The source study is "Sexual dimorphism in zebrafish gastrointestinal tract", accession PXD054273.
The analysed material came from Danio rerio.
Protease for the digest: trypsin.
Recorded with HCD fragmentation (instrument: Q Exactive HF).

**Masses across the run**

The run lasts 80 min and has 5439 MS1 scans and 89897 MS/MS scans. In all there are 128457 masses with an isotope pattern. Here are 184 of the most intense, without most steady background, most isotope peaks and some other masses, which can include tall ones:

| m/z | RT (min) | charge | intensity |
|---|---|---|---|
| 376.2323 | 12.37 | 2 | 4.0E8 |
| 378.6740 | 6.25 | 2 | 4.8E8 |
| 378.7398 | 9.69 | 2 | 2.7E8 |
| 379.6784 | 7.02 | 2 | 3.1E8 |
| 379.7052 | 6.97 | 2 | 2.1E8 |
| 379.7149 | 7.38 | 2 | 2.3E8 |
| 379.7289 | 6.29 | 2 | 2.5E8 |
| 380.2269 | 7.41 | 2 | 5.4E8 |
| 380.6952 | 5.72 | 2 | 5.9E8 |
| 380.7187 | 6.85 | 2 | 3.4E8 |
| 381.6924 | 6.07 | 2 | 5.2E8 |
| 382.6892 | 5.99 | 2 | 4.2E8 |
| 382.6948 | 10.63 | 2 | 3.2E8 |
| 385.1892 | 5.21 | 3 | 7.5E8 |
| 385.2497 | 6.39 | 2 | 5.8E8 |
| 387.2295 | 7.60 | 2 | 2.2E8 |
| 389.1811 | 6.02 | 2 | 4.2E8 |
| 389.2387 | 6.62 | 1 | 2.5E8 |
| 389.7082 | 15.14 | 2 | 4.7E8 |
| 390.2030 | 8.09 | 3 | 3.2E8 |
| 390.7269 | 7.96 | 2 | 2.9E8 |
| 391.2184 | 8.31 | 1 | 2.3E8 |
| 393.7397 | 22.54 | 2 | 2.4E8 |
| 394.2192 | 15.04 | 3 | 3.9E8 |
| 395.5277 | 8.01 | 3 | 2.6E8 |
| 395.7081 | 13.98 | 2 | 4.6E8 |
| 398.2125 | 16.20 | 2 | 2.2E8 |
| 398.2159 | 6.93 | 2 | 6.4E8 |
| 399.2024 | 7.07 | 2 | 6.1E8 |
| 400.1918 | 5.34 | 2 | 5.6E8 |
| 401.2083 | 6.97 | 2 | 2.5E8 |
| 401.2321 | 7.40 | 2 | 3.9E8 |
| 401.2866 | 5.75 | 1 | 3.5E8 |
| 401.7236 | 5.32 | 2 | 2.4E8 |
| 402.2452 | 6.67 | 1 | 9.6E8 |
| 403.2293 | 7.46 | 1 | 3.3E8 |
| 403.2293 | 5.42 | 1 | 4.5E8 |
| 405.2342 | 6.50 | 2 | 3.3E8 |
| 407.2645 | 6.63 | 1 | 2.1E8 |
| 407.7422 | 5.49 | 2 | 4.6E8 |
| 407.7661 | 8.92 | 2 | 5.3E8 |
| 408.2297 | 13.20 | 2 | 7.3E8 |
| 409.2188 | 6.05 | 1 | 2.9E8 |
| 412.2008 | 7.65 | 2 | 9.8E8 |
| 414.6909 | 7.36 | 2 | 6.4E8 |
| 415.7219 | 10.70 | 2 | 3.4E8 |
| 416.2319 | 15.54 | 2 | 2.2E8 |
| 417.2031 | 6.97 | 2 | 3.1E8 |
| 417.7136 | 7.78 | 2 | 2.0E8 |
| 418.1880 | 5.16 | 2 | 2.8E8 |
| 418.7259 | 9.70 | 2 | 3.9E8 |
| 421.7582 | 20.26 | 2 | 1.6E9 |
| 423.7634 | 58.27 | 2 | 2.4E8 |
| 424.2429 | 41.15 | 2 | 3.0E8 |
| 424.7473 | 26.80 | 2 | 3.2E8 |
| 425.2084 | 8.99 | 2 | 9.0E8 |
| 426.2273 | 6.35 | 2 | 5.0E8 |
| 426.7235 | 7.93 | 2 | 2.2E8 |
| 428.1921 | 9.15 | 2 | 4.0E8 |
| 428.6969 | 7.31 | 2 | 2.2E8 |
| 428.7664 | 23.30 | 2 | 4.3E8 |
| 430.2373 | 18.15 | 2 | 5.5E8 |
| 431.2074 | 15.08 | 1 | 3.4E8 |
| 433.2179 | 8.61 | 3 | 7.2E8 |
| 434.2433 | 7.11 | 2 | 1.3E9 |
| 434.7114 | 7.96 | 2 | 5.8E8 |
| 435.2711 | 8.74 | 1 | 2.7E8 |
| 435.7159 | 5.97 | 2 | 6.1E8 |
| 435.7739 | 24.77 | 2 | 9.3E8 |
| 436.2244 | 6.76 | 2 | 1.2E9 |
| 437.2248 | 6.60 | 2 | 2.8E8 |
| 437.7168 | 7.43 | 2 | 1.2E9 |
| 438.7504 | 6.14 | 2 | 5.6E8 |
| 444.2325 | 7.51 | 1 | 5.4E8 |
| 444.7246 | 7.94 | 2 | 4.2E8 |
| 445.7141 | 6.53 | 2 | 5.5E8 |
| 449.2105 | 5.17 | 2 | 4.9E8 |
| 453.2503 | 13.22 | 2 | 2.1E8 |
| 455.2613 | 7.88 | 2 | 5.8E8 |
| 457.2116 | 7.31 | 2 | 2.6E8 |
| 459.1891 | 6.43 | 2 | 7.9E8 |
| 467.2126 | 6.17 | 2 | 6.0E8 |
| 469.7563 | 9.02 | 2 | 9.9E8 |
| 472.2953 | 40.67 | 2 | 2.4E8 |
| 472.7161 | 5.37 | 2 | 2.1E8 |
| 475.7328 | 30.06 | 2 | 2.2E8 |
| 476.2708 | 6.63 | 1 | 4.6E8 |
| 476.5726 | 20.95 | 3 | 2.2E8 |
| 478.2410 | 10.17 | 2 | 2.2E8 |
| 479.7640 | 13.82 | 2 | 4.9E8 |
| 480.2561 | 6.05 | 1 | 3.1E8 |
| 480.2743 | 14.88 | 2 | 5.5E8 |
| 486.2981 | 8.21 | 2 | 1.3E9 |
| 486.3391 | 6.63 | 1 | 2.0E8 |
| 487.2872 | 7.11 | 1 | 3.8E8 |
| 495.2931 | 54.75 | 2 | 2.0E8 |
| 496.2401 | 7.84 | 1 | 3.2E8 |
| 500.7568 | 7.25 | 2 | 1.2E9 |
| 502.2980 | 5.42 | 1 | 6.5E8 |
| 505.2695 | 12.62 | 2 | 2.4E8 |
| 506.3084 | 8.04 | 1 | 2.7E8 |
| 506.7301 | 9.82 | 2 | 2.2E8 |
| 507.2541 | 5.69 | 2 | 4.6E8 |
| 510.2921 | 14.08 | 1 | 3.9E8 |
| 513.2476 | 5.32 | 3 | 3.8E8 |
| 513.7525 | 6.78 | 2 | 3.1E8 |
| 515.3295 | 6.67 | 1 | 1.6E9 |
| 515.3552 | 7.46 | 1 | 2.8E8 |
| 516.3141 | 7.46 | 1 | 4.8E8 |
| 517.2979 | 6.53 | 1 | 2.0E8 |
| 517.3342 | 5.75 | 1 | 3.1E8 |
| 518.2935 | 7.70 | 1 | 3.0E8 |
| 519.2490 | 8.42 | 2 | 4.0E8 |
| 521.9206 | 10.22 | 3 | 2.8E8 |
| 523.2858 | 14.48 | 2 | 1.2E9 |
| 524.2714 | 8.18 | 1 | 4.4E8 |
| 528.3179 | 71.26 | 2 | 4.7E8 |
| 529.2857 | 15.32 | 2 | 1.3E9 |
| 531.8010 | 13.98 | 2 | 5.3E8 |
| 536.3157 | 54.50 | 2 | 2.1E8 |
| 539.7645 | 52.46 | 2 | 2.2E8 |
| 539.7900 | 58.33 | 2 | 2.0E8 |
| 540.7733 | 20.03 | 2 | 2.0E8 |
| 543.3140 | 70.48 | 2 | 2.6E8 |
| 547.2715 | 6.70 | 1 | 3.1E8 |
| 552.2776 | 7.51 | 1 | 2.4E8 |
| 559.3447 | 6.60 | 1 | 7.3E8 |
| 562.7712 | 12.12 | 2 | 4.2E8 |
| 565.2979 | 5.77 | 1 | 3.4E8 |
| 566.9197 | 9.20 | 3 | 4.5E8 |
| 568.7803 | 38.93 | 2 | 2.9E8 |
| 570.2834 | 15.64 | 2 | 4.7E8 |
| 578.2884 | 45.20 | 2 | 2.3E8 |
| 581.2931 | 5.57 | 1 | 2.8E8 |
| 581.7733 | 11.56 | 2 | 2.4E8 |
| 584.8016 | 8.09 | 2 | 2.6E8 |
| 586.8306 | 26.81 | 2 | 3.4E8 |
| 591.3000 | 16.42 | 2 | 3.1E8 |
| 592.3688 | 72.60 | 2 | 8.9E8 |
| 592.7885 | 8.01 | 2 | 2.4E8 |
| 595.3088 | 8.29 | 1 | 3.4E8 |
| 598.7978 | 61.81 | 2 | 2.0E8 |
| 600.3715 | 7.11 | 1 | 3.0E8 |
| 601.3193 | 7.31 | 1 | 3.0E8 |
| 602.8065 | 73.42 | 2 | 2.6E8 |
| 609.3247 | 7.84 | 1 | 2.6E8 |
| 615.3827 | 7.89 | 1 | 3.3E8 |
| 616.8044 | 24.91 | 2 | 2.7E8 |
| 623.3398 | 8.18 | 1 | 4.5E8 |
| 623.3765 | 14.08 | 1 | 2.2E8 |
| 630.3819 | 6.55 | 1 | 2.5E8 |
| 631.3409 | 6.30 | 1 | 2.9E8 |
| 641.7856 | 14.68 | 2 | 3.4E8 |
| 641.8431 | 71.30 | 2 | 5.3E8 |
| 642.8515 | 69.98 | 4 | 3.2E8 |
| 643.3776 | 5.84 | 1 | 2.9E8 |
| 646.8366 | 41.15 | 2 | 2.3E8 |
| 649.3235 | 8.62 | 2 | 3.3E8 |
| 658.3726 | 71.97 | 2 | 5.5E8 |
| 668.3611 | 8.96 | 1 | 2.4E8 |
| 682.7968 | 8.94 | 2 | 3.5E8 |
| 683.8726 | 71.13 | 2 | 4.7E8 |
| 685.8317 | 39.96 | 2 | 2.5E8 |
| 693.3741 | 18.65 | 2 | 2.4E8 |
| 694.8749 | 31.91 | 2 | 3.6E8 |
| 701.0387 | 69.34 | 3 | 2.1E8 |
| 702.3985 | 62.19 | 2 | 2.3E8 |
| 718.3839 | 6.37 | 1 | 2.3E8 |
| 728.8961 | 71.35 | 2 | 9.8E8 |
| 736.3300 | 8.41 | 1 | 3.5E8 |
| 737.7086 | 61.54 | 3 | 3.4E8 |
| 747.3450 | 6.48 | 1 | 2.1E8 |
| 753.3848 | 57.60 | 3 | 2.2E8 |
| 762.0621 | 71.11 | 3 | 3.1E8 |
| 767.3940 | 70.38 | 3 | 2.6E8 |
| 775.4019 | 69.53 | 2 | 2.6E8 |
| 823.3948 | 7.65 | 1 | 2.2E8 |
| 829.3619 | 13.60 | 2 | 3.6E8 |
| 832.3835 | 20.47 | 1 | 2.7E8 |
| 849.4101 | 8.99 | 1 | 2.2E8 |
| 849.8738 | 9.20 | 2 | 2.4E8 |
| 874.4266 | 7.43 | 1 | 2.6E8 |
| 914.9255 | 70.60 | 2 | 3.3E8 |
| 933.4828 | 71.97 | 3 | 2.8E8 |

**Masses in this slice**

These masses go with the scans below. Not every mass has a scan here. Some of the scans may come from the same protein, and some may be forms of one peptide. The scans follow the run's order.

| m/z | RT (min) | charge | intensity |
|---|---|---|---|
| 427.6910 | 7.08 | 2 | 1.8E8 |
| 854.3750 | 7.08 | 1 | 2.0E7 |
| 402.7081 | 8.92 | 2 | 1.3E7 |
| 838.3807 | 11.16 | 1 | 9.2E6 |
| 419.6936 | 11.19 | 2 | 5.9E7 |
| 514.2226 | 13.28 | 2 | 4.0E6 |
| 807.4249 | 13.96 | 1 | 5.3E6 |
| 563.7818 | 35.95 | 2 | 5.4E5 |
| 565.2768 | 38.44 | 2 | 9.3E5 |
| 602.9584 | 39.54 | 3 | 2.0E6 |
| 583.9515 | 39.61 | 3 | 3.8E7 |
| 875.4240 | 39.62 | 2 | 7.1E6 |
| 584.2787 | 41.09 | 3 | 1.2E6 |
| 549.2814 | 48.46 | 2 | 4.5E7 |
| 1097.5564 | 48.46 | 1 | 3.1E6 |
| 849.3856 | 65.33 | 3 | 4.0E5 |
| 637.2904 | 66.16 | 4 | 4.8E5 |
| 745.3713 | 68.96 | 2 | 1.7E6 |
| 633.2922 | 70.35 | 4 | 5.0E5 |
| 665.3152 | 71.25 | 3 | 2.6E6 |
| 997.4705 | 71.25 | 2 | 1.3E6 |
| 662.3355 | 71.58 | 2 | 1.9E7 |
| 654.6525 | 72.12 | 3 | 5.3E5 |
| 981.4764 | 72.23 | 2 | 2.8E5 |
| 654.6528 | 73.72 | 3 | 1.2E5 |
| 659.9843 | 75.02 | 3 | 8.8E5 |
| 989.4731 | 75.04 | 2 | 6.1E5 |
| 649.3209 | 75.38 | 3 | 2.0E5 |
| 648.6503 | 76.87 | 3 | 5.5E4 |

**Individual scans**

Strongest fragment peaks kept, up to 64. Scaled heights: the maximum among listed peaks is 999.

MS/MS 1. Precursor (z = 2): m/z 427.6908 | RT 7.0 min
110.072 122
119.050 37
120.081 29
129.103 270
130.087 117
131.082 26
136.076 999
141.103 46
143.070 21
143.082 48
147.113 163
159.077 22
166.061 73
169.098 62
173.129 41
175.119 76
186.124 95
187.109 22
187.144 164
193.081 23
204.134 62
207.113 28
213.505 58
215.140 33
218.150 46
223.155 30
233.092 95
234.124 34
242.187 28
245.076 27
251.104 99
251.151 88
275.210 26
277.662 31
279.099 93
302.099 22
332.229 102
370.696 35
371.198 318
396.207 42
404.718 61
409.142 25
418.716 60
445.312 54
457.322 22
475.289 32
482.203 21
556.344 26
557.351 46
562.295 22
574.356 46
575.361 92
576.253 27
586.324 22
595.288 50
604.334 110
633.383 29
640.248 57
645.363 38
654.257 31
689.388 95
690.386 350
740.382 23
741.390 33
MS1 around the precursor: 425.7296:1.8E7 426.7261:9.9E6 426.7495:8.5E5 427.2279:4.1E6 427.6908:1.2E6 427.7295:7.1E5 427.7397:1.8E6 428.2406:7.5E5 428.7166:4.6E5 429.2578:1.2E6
Hits:
  TLC(+57.02)M(+15.99)DAK [very likely]
Source protein: Sucrase-isomaltase, intestinal (si, A0AC58HWA7)
What each peak is: y(1)-H2O at 129.103, y(1)-NH3 at 130.087, y(1) at 147.113, a(2) at 187.144, b(2) at 215.140, y(2) at 218.150, y(5) at 640.248

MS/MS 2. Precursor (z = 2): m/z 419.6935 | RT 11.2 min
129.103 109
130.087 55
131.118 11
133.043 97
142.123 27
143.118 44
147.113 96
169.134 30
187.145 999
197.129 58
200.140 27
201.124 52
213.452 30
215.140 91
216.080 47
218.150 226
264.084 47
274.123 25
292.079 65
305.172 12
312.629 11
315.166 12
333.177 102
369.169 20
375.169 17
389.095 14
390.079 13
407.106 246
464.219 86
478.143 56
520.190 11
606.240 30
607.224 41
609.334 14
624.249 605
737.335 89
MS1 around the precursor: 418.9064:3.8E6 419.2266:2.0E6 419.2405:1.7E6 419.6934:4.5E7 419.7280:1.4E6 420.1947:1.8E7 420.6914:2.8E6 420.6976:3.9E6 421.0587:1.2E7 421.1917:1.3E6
Compared with scan 1, this peptide measures about 15.99 Da lighter. Recurring here: that scan's b(2), y(1) and y(2). Shifted by that mass: scan 1's y(5) to 624.249.
Hits:
  TLC(+57.02)MDAK [near certain]
Source protein: Sucrase-isomaltase, intestinal (si, A0AC58HWA7)
What each peak is: y(1)-H2O at 129.103, y(1)-NH3 at 130.087, imm. C(cam) at 133.043, y(1) at 147.113, a(2) at 187.145, b(2)-H2O at 197.129, y(2)-H2O at 200.140, y(2)-NH3 at 201.124, b(2) at 215.140, y(2) at 218.150, int(C(+57.02)M-CO) at 264.084, int(LC(+57.02)) at 274.123, int(C(+57.02)M) at 292.079, y(5)^2 at 312.629, y(3)-H2O at 315.166, y(3) at 333.177, y(6)^2 at 369.169, b(3) at 375.169, int(C(+57.02)MD) at 407.106, y(4) at 464.219, int(C(+57.02)MDA) at 478.143, int(LC(+57.02)MD) at 520.190, y(5)-H2O at 606.240, y(5)-NH3 at 607.224, y(5) at 624.249, y(6) at 737.335

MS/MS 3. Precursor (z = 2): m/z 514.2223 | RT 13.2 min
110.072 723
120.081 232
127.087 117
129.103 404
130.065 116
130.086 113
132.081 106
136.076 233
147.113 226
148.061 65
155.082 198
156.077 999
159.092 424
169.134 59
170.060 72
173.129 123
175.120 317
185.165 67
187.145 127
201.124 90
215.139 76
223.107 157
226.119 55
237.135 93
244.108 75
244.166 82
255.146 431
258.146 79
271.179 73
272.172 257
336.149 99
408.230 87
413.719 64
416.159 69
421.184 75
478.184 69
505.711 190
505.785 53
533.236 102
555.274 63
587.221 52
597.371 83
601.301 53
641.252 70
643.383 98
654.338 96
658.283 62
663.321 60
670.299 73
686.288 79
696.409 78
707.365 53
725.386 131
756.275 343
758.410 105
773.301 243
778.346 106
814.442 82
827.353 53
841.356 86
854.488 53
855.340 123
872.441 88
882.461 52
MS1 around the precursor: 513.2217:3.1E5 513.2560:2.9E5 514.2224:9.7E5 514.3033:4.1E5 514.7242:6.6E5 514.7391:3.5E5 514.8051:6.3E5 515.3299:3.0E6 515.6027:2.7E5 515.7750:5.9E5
Hits:
  WGNHYDVH [near certain]
Source protein: Sucrase-isomaltase, intestinal (si, A0AC58HWA7)
What each peak is: imm. H at 110.072, imm. Y at 136.076, y(1) at 156.077, imm. W at 159.092, y(2)-H2O at 237.135, b(2) at 244.108, y(2) at 255.146, int(HYD) at 416.159, y(7)^2 at 421.184, b(4)-NH3 at 478.184, prec-NH3^2 at 505.711, y(4) at 533.236, b(5)-NH3 at 641.252, y(5) at 670.299, b(6)-NH3 at 756.275, b(6) at 773.301, y(7) at 841.356, b(7)-NH3 at 855.340

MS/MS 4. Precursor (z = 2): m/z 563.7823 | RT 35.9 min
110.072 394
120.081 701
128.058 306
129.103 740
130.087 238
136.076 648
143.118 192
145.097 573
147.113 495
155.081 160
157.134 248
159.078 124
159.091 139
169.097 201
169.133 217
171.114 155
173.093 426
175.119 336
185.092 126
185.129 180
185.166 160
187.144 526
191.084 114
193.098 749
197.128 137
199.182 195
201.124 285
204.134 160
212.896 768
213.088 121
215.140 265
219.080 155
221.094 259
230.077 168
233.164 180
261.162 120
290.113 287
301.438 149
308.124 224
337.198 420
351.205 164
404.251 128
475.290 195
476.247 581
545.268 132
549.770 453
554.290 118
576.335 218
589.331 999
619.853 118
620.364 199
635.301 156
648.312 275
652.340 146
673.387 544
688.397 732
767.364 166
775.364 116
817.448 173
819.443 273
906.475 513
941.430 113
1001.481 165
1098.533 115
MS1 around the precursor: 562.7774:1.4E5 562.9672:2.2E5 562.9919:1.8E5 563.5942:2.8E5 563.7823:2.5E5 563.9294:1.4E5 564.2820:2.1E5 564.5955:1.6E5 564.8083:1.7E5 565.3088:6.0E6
Hits:
  GYSMVLATER [near certain]
Source protein: Sucrase-isomaltase, intestinal (si, A0AC58HWA7)
What each peak is: imm. Y at 136.076, y(1) at 175.119, a(2) at 193.098, b(2) at 221.094, b(3)-H2O at 290.113, b(3) at 308.124, y(4) at 476.247, y(5) at 589.331, y(6) at 688.397, y(7) at 819.443, y(8) at 906.475

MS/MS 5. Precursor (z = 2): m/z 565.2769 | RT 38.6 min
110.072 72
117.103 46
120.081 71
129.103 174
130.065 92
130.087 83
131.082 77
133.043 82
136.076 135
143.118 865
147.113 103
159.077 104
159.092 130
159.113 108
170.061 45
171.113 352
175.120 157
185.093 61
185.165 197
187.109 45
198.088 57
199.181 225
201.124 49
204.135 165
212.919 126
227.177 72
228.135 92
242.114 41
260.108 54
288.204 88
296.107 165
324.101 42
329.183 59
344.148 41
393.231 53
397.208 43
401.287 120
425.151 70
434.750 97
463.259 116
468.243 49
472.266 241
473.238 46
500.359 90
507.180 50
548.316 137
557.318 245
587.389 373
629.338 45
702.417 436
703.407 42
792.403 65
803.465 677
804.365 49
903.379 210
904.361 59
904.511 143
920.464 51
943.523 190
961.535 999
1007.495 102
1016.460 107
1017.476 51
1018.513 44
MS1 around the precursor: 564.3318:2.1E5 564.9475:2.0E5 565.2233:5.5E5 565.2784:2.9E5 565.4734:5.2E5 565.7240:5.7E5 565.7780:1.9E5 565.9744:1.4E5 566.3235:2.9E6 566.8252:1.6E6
Hits:
  ILDDLM(+31.99)YSK [toss-up]
Source protein: Sucrase-isomaltase, intestinal (si, A0AC58HWA7), if the peptide is right
What each peak is: y(1)-H2O at 129.103, y(1)-NH3 at 130.087, imm. Y at 136.076, y(1) at 147.113, a(2) at 199.181, b(2) at 227.177, y(3) at 397.208, y(7) at 903.379, y(8) at 1016.460

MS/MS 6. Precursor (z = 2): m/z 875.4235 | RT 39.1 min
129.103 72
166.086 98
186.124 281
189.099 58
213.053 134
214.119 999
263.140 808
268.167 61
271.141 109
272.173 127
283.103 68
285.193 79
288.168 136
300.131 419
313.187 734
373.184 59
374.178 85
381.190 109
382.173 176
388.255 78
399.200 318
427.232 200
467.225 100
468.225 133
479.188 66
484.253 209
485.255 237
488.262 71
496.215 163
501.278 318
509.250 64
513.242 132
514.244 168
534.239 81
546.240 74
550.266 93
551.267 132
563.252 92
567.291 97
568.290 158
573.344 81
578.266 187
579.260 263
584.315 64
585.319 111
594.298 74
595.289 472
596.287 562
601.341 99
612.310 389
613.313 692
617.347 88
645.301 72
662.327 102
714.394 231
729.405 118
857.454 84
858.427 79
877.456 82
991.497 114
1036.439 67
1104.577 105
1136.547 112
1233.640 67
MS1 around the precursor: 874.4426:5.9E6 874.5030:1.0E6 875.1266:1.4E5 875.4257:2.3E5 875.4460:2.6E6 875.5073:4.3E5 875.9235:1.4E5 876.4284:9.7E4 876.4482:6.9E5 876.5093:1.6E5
Hits:
  GC(+57.02)ADNKLNYPPFTPR [very likely]
Source protein: Sucrase-isomaltase, intestinal (si, A0AC58HWA7)
What each peak is: y(2) at 272.173, y(5) at 617.347, y(6) at 714.394, y(7) at 877.456, y(8) at 991.497, b(9) at 1036.439, y(9) at 1104.577

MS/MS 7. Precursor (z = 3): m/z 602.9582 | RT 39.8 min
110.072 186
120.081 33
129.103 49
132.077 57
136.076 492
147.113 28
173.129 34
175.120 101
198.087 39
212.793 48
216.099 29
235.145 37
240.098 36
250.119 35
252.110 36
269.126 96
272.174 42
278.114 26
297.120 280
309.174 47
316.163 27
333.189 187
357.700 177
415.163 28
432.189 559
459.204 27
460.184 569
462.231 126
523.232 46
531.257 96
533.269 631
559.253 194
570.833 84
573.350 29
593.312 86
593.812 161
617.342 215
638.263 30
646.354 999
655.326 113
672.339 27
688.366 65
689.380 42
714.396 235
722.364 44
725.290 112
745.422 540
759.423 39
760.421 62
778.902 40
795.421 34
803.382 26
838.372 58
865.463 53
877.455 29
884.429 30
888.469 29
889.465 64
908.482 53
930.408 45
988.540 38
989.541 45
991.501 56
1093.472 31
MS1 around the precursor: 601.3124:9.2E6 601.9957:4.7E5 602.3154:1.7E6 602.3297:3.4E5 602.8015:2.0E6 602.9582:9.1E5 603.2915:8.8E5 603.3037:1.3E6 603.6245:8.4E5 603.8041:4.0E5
Hits:
  (+57.02)-GC(+57.02)ADNKLNYPPFTPR [long shot]
  GC(+57.02)ADNK(+57.02)LNYPPFTPR [long shot]
  GC(+57.02)AD(+57.02)NKLNYPPFTPR [long shot]
Source protein: Sucrase-isomaltase, intestinal (si, A0AC58HWA7), if the peptide is right
What each peak is, taking the likeliest candidate: imm. F at 120.081, imm. Y at 136.076, y(1) at 175.120, y(2) at 272.174, y(5)^2 at 309.174, y(6)^2 at 357.700, y(5) at 617.342, y(6) at 714.396, y(7) at 877.455, b(8) at 930.408, y(8) at 991.501, b(9) at 1093.472

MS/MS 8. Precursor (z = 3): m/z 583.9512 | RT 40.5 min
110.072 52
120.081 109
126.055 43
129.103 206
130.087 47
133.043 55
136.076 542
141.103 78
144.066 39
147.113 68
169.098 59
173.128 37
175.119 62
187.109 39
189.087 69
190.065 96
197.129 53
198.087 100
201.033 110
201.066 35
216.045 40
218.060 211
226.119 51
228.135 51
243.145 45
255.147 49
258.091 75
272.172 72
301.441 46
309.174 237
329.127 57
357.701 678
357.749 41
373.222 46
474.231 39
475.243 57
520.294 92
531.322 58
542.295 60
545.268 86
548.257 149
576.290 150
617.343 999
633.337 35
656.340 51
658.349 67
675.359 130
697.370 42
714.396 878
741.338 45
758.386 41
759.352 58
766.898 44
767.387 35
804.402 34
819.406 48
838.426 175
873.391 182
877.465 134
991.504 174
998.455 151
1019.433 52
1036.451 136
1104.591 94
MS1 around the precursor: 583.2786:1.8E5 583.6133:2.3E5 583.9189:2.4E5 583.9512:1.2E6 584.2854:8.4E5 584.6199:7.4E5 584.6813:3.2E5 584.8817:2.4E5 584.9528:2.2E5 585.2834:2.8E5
Same neutral mass as scan 6, at another charge. Recurring here: scan 6's b(9), y(2), y(5), y(6), y(7), y(8) and y(9).
Hits:
  GC(+57.02)ADNKLNYPPFTPR [near certain]
Source protein: Sucrase-isomaltase, intestinal (si, A0AC58HWA7)
What each peak is: imm. F at 120.081, imm. C(cam) at 133.043, imm. Y at 136.076, y(1) at 175.119, a(2) at 190.065, b(2) at 218.060, int(LN) at 228.135, int(NK) at 243.145, y(2)-NH3 at 255.147, y(2) at 272.172, y(5)^2 at 309.174, y(6)^2 at 357.701, y(3) at 373.222, y(4) at 520.294, y(5) at 617.343, y(6)-NH3 at 697.370, y(6) at 714.396, b(7)-H2O at 741.338, y(13)-NH3^2 at 758.386, b(7) at 759.352, y(13)^2 at 766.898, b(8) at 873.391, y(7) at 877.465, y(8) at 991.504, b(9)-NH3 at 1019.433, b(9) at 1036.451, y(9) at 1104.591

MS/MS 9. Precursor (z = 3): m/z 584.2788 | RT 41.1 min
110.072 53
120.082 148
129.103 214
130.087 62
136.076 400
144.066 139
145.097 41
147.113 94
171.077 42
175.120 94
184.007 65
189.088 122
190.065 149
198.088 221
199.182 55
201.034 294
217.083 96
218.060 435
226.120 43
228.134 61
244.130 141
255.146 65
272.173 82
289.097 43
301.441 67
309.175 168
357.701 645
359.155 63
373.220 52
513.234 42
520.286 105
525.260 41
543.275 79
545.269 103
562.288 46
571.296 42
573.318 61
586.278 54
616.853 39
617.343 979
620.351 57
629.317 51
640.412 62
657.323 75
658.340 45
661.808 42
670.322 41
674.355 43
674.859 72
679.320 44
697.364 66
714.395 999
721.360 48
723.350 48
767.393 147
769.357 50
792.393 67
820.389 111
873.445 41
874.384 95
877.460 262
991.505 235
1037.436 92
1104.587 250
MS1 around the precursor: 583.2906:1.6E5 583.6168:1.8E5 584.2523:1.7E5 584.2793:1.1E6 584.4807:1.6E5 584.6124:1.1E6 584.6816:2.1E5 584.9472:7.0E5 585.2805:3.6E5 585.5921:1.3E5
Compared with scan 6, the neutral mass is about 0.98 Da heavier. The peaks in common include scan 6's y(2), y(5), y(6), y(7), y(8) and y(9). Shifted by that mass: scan 6's b(9) to 1037.436.
Hits:
  GC(+57.02)ADN(+0.98)KLNYPPFTPR [near certain]
Source protein: Sucrase-isomaltase, intestinal (si, A0AC58HWA7)
What each peak is: imm. F at 120.082, imm. Y at 136.076, y(1) at 175.120, a(2) at 190.065, b(2) at 218.060, int(LN) at 228.134, int(N(+0.98)K) at 244.130, y(2)-NH3 at 255.146, y(2) at 272.173, b(3) at 289.097, y(5)^2 at 309.175, y(6)^2 at 357.701, int(DN(+0.98)K) at 359.155, y(3) at 373.220, y(4) at 520.286, y(5) at 617.343, y(11)^2 at 674.355, y(6)-NH3 at 697.364, y(6) at 714.395, y(13)^2 at 767.393, y(7) at 877.460, y(8) at 991.505, b(9) at 1037.436, y(9) at 1104.587

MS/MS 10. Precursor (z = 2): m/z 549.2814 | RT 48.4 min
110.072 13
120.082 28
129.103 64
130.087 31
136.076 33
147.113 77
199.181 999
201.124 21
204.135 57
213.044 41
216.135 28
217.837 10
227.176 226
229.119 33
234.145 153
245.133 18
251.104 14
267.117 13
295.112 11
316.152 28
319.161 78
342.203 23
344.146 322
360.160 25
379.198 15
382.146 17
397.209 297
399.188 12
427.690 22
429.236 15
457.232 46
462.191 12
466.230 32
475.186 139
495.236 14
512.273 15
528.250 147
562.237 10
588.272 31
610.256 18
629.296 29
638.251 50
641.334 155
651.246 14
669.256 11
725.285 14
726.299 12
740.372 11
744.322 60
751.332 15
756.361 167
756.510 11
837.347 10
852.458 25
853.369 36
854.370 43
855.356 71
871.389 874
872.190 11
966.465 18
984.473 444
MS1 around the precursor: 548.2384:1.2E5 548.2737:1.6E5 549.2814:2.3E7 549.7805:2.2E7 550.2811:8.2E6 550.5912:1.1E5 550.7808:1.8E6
Hits:
  ILDDLMYSK [near certain]
Source protein: Sucrase-isomaltase, intestinal (si, A0AC58HWA7)
What each peak is: y(1)-H2O at 129.103, y(1)-NH3 at 130.087, imm. Y at 136.076, y(1) at 147.113, a(2) at 199.181, int(LD-CO) at 201.124, y(2)-H2O at 216.135, b(2) at 227.176, int(LD) at 229.119, y(2) at 234.145, int(LM) at 245.133, int(YS) at 251.104, int(MY-CO) at 267.117, int(MY) at 295.112, b(3) at 342.203, int(LDD) at 344.146, int(DLM) at 360.160, y(3)-H2O at 379.198, int(MYS) at 382.146, y(3) at 397.209, a(4) at 429.236, b(4) at 457.232, int(DDLM) at 475.186, y(4) at 528.250, y(5) at 641.334, y(6) at 756.361, y(7)-NH3 at 854.370, y(7) at 871.389, y(8)-H2O at 966.465, y(8) at 984.473

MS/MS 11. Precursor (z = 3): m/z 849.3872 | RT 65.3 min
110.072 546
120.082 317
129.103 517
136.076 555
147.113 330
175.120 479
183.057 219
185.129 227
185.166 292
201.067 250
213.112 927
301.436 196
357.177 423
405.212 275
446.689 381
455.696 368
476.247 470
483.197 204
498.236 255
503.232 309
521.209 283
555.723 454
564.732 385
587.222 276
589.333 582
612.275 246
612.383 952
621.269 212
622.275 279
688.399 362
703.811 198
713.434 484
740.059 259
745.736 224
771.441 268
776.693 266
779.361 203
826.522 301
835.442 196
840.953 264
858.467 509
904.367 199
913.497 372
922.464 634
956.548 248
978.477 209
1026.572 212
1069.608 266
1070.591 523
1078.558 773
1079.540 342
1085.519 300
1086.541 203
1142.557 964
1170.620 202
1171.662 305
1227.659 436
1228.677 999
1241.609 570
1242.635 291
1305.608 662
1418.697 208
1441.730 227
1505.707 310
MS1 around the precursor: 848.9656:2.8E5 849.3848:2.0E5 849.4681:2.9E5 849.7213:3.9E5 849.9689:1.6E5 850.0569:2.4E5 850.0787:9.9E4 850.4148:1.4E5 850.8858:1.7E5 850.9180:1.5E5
Compared with scan 4, the neutral mass is about 1419.59 Da heavier. The peaks in common include scan 4's y(1), y(4), y(5) and y(6).
Hits:
  W(+31.99)GNHYDVHSLYGYSM(+15.99)VLATER [likely]
Source protein: Sucrase-isomaltase, intestinal (si, A0AC58HWA7), if the peptide is right
What each peak is: imm. H at 110.072, imm. Y at 136.076, y(1) at 175.120, y(3) at 405.212, y(4) at 476.247, b(8)^2 at 521.209, b(9)-H2O^2 at 555.723, b(9)^2 at 564.732, y(5) at 589.333, b(10)-H2O^2 at 612.275, b(10)^2 at 621.269, y(6) at 688.399, y(7)-CH4SO at 771.441, y(20)^3 at 776.693, y(7) at 835.442, y(8)-CH4SO at 858.467, b(7) at 904.367, y(8) at 922.464, y(10)-CH4SO at 1078.558, y(9) at 1085.519, y(10) at 1142.557, y(11)-CH4SO at 1241.609, y(11) at 1305.608, y(12) at 1418.697, y(13)-CH4SO at 1441.730, y(13) at 1505.707

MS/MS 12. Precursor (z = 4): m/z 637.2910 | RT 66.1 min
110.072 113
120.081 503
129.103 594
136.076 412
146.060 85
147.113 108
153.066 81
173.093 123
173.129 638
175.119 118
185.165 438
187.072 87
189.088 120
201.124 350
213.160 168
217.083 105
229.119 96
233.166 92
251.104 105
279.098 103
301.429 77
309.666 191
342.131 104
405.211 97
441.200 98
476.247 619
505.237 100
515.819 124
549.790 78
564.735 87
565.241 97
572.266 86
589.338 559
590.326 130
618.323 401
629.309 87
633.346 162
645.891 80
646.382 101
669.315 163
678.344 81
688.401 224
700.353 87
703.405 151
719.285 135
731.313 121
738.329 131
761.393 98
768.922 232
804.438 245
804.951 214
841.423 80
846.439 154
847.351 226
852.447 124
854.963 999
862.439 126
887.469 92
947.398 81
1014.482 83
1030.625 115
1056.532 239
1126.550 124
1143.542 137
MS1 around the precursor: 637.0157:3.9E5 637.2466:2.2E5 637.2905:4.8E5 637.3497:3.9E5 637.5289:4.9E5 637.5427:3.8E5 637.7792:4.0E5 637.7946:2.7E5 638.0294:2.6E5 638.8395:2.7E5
Hits:
  W(+31.99)GNHYDVHSLYGYSM(+15.99)VLATER [long shot]
Source protein: Sucrase-isomaltase, intestinal (si, A0AC58HWA7), if the peptide is right
What each peak is: imm. H at 110.072, imm. Y at 136.076, y(1) at 175.119, y(3) at 405.211, y(4) at 476.247, b(9)^2 at 564.735, b(9)^2 isotope at 565.241, y(5) at 589.338, y(6) at 688.401, b(12)^2 at 731.313, b(14)-H2O^2 at 847.351, y(15)-H2O^2 at 862.439

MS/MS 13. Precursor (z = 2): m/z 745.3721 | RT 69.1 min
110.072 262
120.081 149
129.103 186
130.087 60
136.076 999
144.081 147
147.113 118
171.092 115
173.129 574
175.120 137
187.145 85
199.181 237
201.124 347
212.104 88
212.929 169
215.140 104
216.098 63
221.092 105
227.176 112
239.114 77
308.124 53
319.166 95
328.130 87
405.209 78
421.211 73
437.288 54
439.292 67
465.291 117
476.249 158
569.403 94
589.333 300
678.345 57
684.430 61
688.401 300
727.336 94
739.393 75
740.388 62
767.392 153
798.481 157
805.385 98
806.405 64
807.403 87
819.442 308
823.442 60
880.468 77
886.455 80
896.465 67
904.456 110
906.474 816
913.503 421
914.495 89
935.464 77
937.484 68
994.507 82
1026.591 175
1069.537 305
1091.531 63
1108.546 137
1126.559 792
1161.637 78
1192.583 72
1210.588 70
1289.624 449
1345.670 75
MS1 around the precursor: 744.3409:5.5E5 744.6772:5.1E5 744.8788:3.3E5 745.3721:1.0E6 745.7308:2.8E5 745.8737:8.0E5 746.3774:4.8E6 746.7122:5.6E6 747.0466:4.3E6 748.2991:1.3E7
Relative to scan 4, the neutral mass is about 363.18 Da heavier. The peaks in common include that scan's y(1), y(4), y(5), y(6), y(7) and y(8).
Hits:
  SLYGYSMVLATER [near certain]
Source protein: Sucrase-isomaltase, intestinal (si, A0AC58HWA7)
What each peak is: imm. Y at 136.076, a(2) at 173.129, y(1) at 175.120, b(2) at 201.124, int(YG) at 221.092, int(GYS) at 308.124, y(3) at 405.209, b(4) at 421.211, y(4) at 476.249, y(5) at 589.333, y(6) at 688.401, y(7) at 819.442, y(8) at 906.474, y(9) at 1069.537, y(10)-H2O at 1108.546, y(10) at 1126.559, y(11) at 1289.624

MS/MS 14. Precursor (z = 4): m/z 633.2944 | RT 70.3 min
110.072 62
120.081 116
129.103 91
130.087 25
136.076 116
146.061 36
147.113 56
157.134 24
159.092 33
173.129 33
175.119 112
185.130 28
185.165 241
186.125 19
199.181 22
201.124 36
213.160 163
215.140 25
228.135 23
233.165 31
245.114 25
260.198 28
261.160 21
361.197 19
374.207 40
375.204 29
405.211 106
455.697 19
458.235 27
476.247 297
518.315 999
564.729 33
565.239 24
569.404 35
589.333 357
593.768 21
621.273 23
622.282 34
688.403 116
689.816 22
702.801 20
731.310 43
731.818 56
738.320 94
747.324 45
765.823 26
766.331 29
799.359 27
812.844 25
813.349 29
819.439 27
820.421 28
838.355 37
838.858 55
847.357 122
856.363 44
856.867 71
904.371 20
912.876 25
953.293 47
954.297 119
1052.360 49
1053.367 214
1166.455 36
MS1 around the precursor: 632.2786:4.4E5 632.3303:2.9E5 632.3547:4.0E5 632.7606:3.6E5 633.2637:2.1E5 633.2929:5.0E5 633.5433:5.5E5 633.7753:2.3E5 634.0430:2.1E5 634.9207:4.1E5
Against scan 13, the neutral mass is about 1040.42 Da heavier. Recurring here: that scan's y(1), y(3), y(4), y(5), y(6) and y(7).
Hits:
  W(+31.99)GNHYDVHSLYGYSMVLATER [likely]
Source protein: Sucrase-isomaltase, intestinal (si, A0AC58HWA7), if the peptide is right
What each peak is: imm. H at 110.072, imm. Y at 136.076, imm. W at 159.092, y(1) at 175.119, y(3) at 405.211, y(4)-H2O at 458.235, y(4) at 476.247, b(9)^2 at 564.729, y(5) at 589.333, b(10)^2 at 621.273, y(6) at 688.403, b(11)^2 at 702.801, b(12)^2 at 731.310, b(12)^2 isotope at 731.818, b(13)^2 at 812.844, b(13)^2 isotope at 813.349, y(7) at 819.439, b(14)-H2O^2 at 847.357, b(14)^2 at 856.363, b(14)^2 isotope at 856.867, b(7) at 904.371, b(15)-H2O^2 at 912.876

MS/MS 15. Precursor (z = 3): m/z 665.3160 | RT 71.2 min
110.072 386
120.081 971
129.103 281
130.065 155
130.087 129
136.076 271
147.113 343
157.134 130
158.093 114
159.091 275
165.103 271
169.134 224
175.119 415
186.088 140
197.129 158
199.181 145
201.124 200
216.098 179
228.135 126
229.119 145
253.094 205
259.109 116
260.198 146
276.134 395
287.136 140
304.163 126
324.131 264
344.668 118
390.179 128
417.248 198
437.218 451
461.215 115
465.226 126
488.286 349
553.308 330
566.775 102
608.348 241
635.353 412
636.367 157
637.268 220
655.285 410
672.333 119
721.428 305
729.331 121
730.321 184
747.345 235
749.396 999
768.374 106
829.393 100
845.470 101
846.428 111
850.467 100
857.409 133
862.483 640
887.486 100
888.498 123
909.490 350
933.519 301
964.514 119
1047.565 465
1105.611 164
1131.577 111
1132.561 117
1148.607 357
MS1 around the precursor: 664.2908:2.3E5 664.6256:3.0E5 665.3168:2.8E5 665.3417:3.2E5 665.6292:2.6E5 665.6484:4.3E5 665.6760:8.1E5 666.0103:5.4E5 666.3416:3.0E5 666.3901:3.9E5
Hits:
  HDALW(+31.99)IDM(+15.99)NEISNFIK [very likely]
Source protein: Sucrase-isomaltase, intestinal (si, A0AC58HWA7)
What each peak is: imm. H at 110.072, imm. F at 120.081, y(1)-H2O at 129.103, y(1)-NH3 at 130.087, y(1) at 147.113, imm. W at 159.091, b(2) at 253.094, y(2) at 260.198, b(3) at 324.131, b(4) at 437.218, y(5) at 608.348, b(10)^2 at 637.268, b(5) at 655.285, y(6) at 721.428, b(6) at 768.374, y(7) at 850.467, y(8) at 964.514

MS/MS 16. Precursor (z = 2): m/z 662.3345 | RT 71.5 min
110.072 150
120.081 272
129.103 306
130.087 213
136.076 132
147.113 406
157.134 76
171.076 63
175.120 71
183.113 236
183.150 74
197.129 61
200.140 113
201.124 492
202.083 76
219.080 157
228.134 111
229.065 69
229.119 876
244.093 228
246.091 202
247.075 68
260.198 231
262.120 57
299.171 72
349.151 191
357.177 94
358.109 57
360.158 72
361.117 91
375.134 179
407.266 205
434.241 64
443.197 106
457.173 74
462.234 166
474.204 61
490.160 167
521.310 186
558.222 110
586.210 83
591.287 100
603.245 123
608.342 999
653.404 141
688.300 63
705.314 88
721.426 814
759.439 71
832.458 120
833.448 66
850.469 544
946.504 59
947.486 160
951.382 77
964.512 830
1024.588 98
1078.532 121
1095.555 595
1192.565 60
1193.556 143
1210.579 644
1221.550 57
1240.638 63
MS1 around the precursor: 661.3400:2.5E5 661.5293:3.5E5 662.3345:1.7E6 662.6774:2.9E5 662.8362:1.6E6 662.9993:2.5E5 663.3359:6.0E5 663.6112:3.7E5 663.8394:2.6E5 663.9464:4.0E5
Relative to scan 15, the neutral mass is about 670.27 Da lighter. Recurring here: that scan's y(1), y(2), y(5), y(6), y(7) and y(8).
Hits:
  IDMNEISNFIK [near certain]
Source protein: Sucrase-isomaltase, intestinal (si, A0AC58HWA7)
What each peak is: imm. F at 120.081, y(1)-H2O at 129.103, y(1)-NH3 at 130.087, y(1) at 147.113, a(2) at 201.124, int(SN) at 202.083, int(DM-CO) at 219.080, b(2) at 229.119, int(NE) at 244.093, int(MN) at 246.091, int(DM) at 247.075, y(2) at 260.198, int(NF) at 262.120, int(SNF) at 349.151, int(NEI) at 357.177, b(3) at 360.158, int(DMN) at 361.117, int(MNE) at 375.134, y(3) at 407.266, b(4)-NH3 at 457.173, int(ISNF) at 462.234, b(4) at 474.204, int(DMNE) at 490.160, y(4) at 521.310, b(5) at 603.245, y(5) at 608.342, y(6) at 721.426, y(7)-H2O at 832.458, y(7)-NH3 at 833.448, y(7) at 850.469, y(8)-H2O at 946.504, y(8)-NH3 at 947.486, y(8) at 964.512, y(9)-NH3 at 1078.532, y(9) at 1095.555, y(10)-H2O at 1192.565, y(10)-NH3 at 1193.556, y(10) at 1210.579

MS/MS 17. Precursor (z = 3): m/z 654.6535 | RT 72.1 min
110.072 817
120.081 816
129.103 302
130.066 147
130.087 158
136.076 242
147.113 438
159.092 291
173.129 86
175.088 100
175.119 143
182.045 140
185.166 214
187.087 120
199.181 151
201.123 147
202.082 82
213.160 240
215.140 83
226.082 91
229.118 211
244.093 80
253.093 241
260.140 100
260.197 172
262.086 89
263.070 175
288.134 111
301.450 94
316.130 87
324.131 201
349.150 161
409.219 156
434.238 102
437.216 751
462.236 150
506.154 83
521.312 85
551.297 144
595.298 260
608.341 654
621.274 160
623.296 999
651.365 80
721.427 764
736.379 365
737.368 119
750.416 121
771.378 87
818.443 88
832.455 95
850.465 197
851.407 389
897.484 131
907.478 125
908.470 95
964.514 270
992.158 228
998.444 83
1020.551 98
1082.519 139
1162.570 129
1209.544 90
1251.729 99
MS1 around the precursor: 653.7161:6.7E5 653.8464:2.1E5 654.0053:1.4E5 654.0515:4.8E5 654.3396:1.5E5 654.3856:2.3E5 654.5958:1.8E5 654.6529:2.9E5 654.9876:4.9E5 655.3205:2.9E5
Compared with scan 15, the neutral mass is about 31.99 Da lighter. Shared peaks include scan 15's b(3), b(4), y(1), y(2), y(5), y(6), y(7) and y(8). Moved by the same mass, divided by the ion's charge: that scan's b(5) to 623.296, b(6) to 736.379, b(10)^2 to 621.274.
Hits:
  HDALWIDM(+15.99)NEISNFIK [near certain]
Source protein: Sucrase-isomaltase, intestinal (si, A0AC58HWA7)
What each peak is: imm. H at 110.072, imm. F at 120.081, y(1)-H2O at 129.103, y(1)-NH3 at 130.087, y(1) at 147.113, imm. W at 159.092, int(IS-CO) at 173.129, int(IS) at 201.123, int(SN) at 202.082, int(NE-H2O) at 226.082, int(ID) at 229.118, int(NE) at 244.093, b(2) at 253.093, y(2) at 260.197, int(M(+15.99)N) at 262.086, int(DM(+15.99)) at 263.070, b(3) at 324.131, int(SNF) at 349.150, a(4) at 409.219, b(4) at 437.216, int(ISNF) at 462.236, int(DM(+15.99)NE) at 506.154, y(4) at 521.312, a(5) at 595.298, y(5) at 608.341, b(10)^2 at 621.274, b(5) at 623.296, y(6) at 721.427, b(6) at 736.379, y(7)-H2O at 832.455, y(7) at 850.465, b(7) at 851.407, y(8) at 964.514, b(8) at 998.444, y(10)-CH4SO at 1162.570, y(10)-NH3 at 1209.544

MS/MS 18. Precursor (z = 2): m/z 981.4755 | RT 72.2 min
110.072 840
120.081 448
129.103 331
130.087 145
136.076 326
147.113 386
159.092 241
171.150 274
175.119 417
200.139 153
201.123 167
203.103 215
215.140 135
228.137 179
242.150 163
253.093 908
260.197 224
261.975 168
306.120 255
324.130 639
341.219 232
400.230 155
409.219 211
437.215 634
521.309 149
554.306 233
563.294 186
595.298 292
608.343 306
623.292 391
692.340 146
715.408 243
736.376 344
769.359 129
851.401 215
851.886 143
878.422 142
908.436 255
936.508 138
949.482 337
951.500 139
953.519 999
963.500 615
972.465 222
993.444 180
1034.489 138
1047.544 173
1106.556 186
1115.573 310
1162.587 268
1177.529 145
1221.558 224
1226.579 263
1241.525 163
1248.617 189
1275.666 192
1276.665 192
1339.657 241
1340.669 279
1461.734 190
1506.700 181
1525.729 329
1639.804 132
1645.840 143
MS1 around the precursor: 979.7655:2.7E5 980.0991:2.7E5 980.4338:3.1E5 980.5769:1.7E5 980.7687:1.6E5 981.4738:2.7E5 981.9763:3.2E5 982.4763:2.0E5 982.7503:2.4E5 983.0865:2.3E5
Same neutral mass as scan 17, in a different charge state and at about the same time. The peaks in common include that scan's b(4), b(5), b(6), b(7), y(1), y(2), y(4) and y(5).
Hits:
  HDALWIDM(+15.99)NEISNFIK [near certain]
Source protein: Sucrase-isomaltase, intestinal (si, A0AC58HWA7)
What each peak is: imm. H at 110.072, imm. F at 120.081, y(1)-H2O at 129.103, y(1)-NH3 at 130.087, y(1) at 147.113, imm. W at 159.092, int(IS) at 201.123, b(2) at 253.093, y(2) at 260.197, b(3)-H2O at 306.120, b(3) at 324.130, a(4) at 409.219, b(4) at 437.215, y(4) at 521.309, a(5) at 595.298, y(5) at 608.343, b(5) at 623.292, b(6) at 736.376, b(7) at 851.401, b(14)^2 at 851.886, b(15)^2 at 908.436, prec-CH4SO^2 at 949.482, prec-H2O^2 at 972.465, y(9)-CH4SO at 1047.544, b(10)-CH4SO at 1177.529, y(10) at 1226.579, b(10) at 1241.525, y(11)-CH4SO at 1275.666, y(11)-CH4SO isotope at 1276.665, y(11) at 1339.657, y(11) isotope at 1340.669, y(12)-CH4SO at 1461.734, y(12) at 1525.729

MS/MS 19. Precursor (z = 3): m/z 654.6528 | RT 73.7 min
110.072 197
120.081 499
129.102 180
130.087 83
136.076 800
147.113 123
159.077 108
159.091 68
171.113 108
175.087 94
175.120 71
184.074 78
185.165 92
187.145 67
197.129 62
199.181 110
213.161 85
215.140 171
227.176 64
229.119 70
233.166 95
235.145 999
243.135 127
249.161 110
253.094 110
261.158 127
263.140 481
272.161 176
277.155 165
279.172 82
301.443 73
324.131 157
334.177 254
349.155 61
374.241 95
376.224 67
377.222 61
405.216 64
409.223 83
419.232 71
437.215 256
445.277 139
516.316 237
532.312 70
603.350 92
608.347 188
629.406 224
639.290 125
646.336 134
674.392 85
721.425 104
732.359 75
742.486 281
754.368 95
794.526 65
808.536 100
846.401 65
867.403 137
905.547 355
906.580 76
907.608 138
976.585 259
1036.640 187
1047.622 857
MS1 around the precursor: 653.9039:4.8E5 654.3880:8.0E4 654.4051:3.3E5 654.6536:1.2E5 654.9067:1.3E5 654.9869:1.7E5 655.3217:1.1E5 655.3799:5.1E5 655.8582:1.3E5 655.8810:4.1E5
The same neutral mass as scan 18, at another charge. A modification may sit on another residue here, which would move the fragments between the two sites. The peaks in common include scan 18's b(2), b(3), b(4), y(1) and y(5).
Hits:
  HDALW(+15.99)IDMNEISNFIK [likely]
  HDALWIDM(+15.99)NEISNFIK [long shot]
Source protein: Sucrase-isomaltase, intestinal (si, A0AC58HWA7)
What each peak is, taking the likeliest candidate: imm. H at 110.072, imm. F at 120.081, y(1)-H2O at 129.102, y(1)-NH3 at 130.087, y(1) at 147.113, imm. W at 159.091, b(2) at 253.094, y(4)^2 at 261.158, b(3) at 324.131, a(4) at 409.223, b(4) at 437.215, y(5) at 608.347, b(5) at 639.290, y(6) at 721.425, y(12)-H2O^2 at 754.368, b(7) at 867.403
Probable second peptide in the scan: YVAAYLLAALGGK (2+), giving b(2) at 263.140, b(3) at 334.177, y(4) at 374.241, b(4) at 405.216, y(5) at 445.277, y(6) at 516.316, y(8) at 742.486, y(9) at 905.547, y(10) at 976.585, y(11) at 1047.622

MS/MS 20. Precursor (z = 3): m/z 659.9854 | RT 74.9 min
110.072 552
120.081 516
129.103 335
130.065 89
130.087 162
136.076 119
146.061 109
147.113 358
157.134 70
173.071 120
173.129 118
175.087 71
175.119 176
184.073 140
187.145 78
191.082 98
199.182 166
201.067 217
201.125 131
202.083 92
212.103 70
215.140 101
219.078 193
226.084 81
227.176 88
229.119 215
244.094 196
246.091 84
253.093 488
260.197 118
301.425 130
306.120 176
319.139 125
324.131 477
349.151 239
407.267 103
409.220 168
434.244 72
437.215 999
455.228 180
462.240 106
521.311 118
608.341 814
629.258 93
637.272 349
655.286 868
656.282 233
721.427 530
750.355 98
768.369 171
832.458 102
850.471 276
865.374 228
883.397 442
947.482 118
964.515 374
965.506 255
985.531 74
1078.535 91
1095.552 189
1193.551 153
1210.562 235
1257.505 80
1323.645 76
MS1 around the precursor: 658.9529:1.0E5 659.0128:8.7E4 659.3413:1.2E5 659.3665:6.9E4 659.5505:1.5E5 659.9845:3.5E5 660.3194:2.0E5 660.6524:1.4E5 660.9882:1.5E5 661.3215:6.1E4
Compared with scan 15, the neutral mass is about 15.99 Da lighter. Shared peaks include scan 15's b(5), b(6), y(1), y(2), y(5), y(6), y(7) and y(8).
Hits:
  HDALW(+31.99)IDMNEISNFIK [very likely]
Source protein: Sucrase-isomaltase, intestinal (si, A0AC58HWA7)
What each peak is: imm. H at 110.072, imm. F at 120.081, y(1)-H2O at 129.103, y(1)-NH3 at 130.087, y(1) at 147.113, int(IS-CO) at 173.129, int(SN-H2O) at 184.073, int(IS) at 201.125, int(SN) at 202.083, int(NE-H2O) at 226.084, int(ID) at 229.119, int(NE) at 244.094, int(MN) at 246.091, b(2) at 253.093, y(2) at 260.197, b(3)-H2O at 306.120, b(5)-H2O^2 at 319.139, b(3) at 324.131, int(SNF) at 349.151, y(3) at 407.267, a(4) at 409.220, b(4) at 437.215, y(4) at 521.311, y(5) at 608.341, b(5)-H2O at 637.272, b(5) at 655.286, y(6) at 721.427, b(6)-H2O at 750.355, b(6) at 768.369, y(7)-H2O at 832.458, y(7) at 850.471, b(7) at 883.397, y(8)-NH3 at 947.482, y(8) at 964.515, y(9)-NH3 at 1078.535, y(9) at 1095.552, y(10)-NH3 at 1193.551

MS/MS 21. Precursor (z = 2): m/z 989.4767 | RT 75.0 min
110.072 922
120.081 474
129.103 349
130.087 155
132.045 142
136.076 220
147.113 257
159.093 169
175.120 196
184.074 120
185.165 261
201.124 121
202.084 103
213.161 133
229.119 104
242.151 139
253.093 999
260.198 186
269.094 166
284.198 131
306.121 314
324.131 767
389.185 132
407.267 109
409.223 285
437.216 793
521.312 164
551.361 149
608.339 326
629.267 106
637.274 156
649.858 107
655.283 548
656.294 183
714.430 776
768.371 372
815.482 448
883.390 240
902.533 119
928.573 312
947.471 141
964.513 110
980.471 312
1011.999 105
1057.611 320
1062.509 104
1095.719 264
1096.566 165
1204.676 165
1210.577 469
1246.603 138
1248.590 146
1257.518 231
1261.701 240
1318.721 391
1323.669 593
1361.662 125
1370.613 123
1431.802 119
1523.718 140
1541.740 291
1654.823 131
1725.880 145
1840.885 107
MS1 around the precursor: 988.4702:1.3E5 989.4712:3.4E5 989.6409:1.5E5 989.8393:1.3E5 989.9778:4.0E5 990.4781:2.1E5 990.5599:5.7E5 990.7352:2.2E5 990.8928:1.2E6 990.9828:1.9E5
The same neutral mass as scan 20, at another charge and at about the same time. The peaks in common include scan 20's b(6), b(7), y(1), y(2), y(3), y(4), y(5) and y(8).
Hits:
  HDALW(+31.99)IDMNEISNFIK [very likely]
Source protein: Sucrase-isomaltase, intestinal (si, A0AC58HWA7)
What each peak is: imm. H at 110.072, imm. F at 120.081, y(1)-H2O at 129.103, y(1)-NH3 at 130.087, y(1) at 147.113, imm. W at 159.093, int(SN-H2O) at 184.074, int(IS) at 201.124, int(SN) at 202.084, int(ID) at 229.119, b(2) at 253.093, y(2) at 260.198, b(3)-H2O at 306.121, b(3) at 324.131, y(3) at 407.267, a(4) at 409.223, b(4) at 437.216, y(4) at 521.312, y(5) at 608.339, b(10)^2 at 629.267, b(5)-H2O at 637.274, b(5) at 655.283, b(6) at 768.371, b(7) at 883.390, y(8) at 964.513, prec-H2O^2 at 980.471, y(10) at 1210.577, b(10) at 1257.518, y(11) at 1323.669, b(11) at 1370.613, y(12)-H2O at 1523.718, y(12) at 1541.740, y(13) at 1654.823, y(14) at 1725.880, y(15) at 1840.885

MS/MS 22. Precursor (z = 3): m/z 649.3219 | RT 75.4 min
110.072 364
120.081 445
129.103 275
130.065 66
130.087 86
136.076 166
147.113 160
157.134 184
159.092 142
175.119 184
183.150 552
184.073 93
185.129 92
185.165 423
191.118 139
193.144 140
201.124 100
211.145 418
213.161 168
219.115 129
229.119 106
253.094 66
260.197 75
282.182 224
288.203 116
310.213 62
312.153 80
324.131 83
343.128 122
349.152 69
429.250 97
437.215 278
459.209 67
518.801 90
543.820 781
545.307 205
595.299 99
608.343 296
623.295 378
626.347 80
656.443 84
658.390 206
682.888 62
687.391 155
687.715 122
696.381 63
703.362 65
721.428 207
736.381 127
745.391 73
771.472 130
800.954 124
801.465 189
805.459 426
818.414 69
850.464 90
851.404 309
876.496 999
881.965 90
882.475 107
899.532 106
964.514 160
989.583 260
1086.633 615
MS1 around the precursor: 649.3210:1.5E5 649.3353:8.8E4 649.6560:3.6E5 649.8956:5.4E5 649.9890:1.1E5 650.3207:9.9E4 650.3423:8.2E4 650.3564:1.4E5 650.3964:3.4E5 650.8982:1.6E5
Relative to scan 18, this peptide measures about 15.99 Da lighter. Recurring here: that scan's b(3), b(4), b(5), b(6), b(7), y(1), y(2) and y(5).
Hits:
  HDALWIDMNEISNFIK [near certain]
Source protein: Sucrase-isomaltase, intestinal (si, A0AC58HWA7)
What each peak is: imm. H at 110.072, imm. F at 120.081, y(1)-H2O at 129.103, y(1)-NH3 at 130.087, y(1) at 147.113, imm. W at 159.092, b(4)^2 at 219.115, b(2) at 253.094, y(2) at 260.197, b(5)^2 at 312.153, b(3) at 324.131, int(SNF) at 349.152, b(4) at 437.215, a(5) at 595.299, y(5) at 608.343, b(5) at 623.295, y(6) at 721.428, b(6) at 736.381, y(7) at 850.464, b(7) at 851.404, y(8) at 964.514
Probable second peptide in the scan: VLPLAFLQELR (2+), giving y(1) at 175.119, b(2) at 213.161, y(2) at 288.203, b(3) at 310.213, y(4) at 545.307, y(5) at 658.390, y(6) at 805.459, y(7) at 876.496, y(8) at 989.583, y(9) at 1086.633

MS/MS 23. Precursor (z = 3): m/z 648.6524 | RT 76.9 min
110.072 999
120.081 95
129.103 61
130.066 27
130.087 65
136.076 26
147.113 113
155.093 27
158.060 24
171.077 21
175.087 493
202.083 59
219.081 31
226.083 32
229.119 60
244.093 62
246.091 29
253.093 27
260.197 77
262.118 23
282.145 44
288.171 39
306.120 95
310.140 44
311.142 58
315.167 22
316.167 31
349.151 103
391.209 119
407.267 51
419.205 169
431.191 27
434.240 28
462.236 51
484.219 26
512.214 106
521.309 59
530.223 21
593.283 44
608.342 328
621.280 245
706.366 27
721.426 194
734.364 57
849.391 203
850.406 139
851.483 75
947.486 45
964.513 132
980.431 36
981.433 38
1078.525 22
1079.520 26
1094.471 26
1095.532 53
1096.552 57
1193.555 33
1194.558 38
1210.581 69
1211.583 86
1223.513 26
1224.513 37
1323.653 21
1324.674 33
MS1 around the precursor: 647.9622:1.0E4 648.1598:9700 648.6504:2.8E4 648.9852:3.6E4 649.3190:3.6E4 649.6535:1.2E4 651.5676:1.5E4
Relative to scan 18, this peptide measures about 18.00 Da lighter. Recurring here: that scan's b(2), y(1), y(2), y(4) and y(5). Shifted by that mass: scan 18's b(10) to 1223.513.
Hits:
  HDALW(+15.99)ID(-18.01)MNEISNFIK [very likely]
Source protein: Sucrase-isomaltase, intestinal (si, A0AC58HWA7)
What each peak is: imm. H at 110.072, imm. F at 120.081, y(1)-H2O at 129.103, y(1)-NH3 at 130.087, y(1) at 147.113, int(SN) at 202.083, int(NE-H2O) at 226.083, int(NE) at 244.093, int(MN) at 246.091, b(2) at 253.093, y(2) at 260.197, int(NF) at 262.118, int(LW(+15.99)-CO) at 288.171, b(3)-H2O at 306.120, b(5)-H2O^2 at 311.142, int(ISN) at 315.167, int(LW(+15.99)) at 316.167, int(SNF) at 349.151, y(3) at 407.267, b(4)-H2O at 419.205, int(ISNF) at 462.236, y(4) at 521.309, y(5) at 608.342, b(5)-H2O at 621.280, y(6) at 721.426, b(6)-H2O at 734.364, b(7) at 849.391, y(8)-NH3 at 947.486, y(8) at 964.513, b(8) at 980.431, b(8) isotope at 981.433, y(9)-NH3 at 1078.525, y(9)-NH3 isotope at 1079.520, b(9) at 1094.471, b(10) at 1223.513, b(10) isotope at 1224.513

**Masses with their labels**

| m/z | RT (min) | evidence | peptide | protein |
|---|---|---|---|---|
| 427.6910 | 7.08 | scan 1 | TLC(+57.02)M(+15.99)DAK | Sucrase-isomaltase, intestinal (A0AC58HWA7) |
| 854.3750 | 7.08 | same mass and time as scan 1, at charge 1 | TLC(+57.02)M(+15.99)DAK | Sucrase-isomaltase, intestinal (A0AC58HWA7) |
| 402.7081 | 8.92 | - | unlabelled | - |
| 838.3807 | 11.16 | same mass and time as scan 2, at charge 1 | TLC(+57.02)MDAK | Sucrase-isomaltase, intestinal (A0AC58HWA7) |
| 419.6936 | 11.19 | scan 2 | TLC(+57.02)MDAK | Sucrase-isomaltase, intestinal (A0AC58HWA7) |
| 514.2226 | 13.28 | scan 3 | WGNHYDVH | Sucrase-isomaltase, intestinal (A0AC58HWA7) |
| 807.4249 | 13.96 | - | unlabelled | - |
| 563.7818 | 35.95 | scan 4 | GYSMVLATER | Sucrase-isomaltase, intestinal (A0AC58HWA7) |
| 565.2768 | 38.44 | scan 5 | ILDDLM(+31.99)YSK (only a guess) | Sucrase-isomaltase, intestinal (A0AC58HWA7), if the peptide is right |
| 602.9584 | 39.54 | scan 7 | (+57.02)-GC(+57.02)ADNKLNYPPFTPR (only a guess) | Sucrase-isomaltase, intestinal (A0AC58HWA7), if the peptide is right |
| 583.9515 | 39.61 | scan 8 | GC(+57.02)ADNKLNYPPFTPR | Sucrase-isomaltase, intestinal (A0AC58HWA7) |
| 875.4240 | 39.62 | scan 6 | GC(+57.02)ADNKLNYPPFTPR | Sucrase-isomaltase, intestinal (A0AC58HWA7) |
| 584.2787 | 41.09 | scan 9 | GC(+57.02)ADN(+0.98)KLNYPPFTPR | Sucrase-isomaltase, intestinal (A0AC58HWA7) |
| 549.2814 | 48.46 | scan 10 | ILDDLMYSK | Sucrase-isomaltase, intestinal (A0AC58HWA7) |
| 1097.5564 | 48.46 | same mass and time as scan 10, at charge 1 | ILDDLMYSK | Sucrase-isomaltase, intestinal (A0AC58HWA7) |
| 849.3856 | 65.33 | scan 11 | W(+31.99)GNHYDVHSLYGYSM(+15.99)VLATER (uncertain) | Sucrase-isomaltase, intestinal (A0AC58HWA7), if the peptide is right |
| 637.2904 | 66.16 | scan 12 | W(+31.99)GNHYDVHSLYGYSM(+15.99)VLATER (only a guess) | Sucrase-isomaltase, intestinal (A0AC58HWA7), if the peptide is right |
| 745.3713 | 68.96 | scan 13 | SLYGYSMVLATER | Sucrase-isomaltase, intestinal (A0AC58HWA7) |
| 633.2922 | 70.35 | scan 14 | W(+31.99)GNHYDVHSLYGYSMVLATER (uncertain) | Sucrase-isomaltase, intestinal (A0AC58HWA7), if the peptide is right |
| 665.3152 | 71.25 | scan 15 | HDALW(+31.99)IDM(+15.99)NEISNFIK | Sucrase-isomaltase, intestinal (A0AC58HWA7) |
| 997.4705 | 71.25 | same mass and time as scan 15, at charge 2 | HDALW(+31.99)IDM(+15.99)NEISNFIK | Sucrase-isomaltase, intestinal (A0AC58HWA7) |
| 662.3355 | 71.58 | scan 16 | IDMNEISNFIK | Sucrase-isomaltase, intestinal (A0AC58HWA7) |
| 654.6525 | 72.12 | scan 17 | HDALWIDM(+15.99)NEISNFIK | Sucrase-isomaltase, intestinal (A0AC58HWA7) |
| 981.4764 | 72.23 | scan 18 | HDALWIDM(+15.99)NEISNFIK | Sucrase-isomaltase, intestinal (A0AC58HWA7) |
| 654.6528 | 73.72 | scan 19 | HDALW(+15.99)IDMNEISNFIK (site uncertain) | Sucrase-isomaltase, intestinal (A0AC58HWA7) |
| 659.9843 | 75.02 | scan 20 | HDALW(+31.99)IDMNEISNFIK | Sucrase-isomaltase, intestinal (A0AC58HWA7) |
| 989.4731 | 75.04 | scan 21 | HDALW(+31.99)IDMNEISNFIK | Sucrase-isomaltase, intestinal (A0AC58HWA7) |
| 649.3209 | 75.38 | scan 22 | HDALWIDMNEISNFIK | Sucrase-isomaltase, intestinal (A0AC58HWA7) |
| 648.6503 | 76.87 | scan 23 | HDALW(+15.99)ID(-18.01)MNEISNFIK | Sucrase-isomaltase, intestinal (A0AC58HWA7) |

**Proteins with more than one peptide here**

- Scans 1, 2, 3, 4, 6, 8, 9, 10, 13, 15, 16, 17, 18, 19, 20, 21, 22 and 23: 8 peptides of Sucrase-isomaltase, intestinal (si, A0AC58HWA7). These scans cover residues 486-501, 506-536 and 539-559 of its 1809 residues. Scans 5, 7, 11, 12 and 14 may belong here too.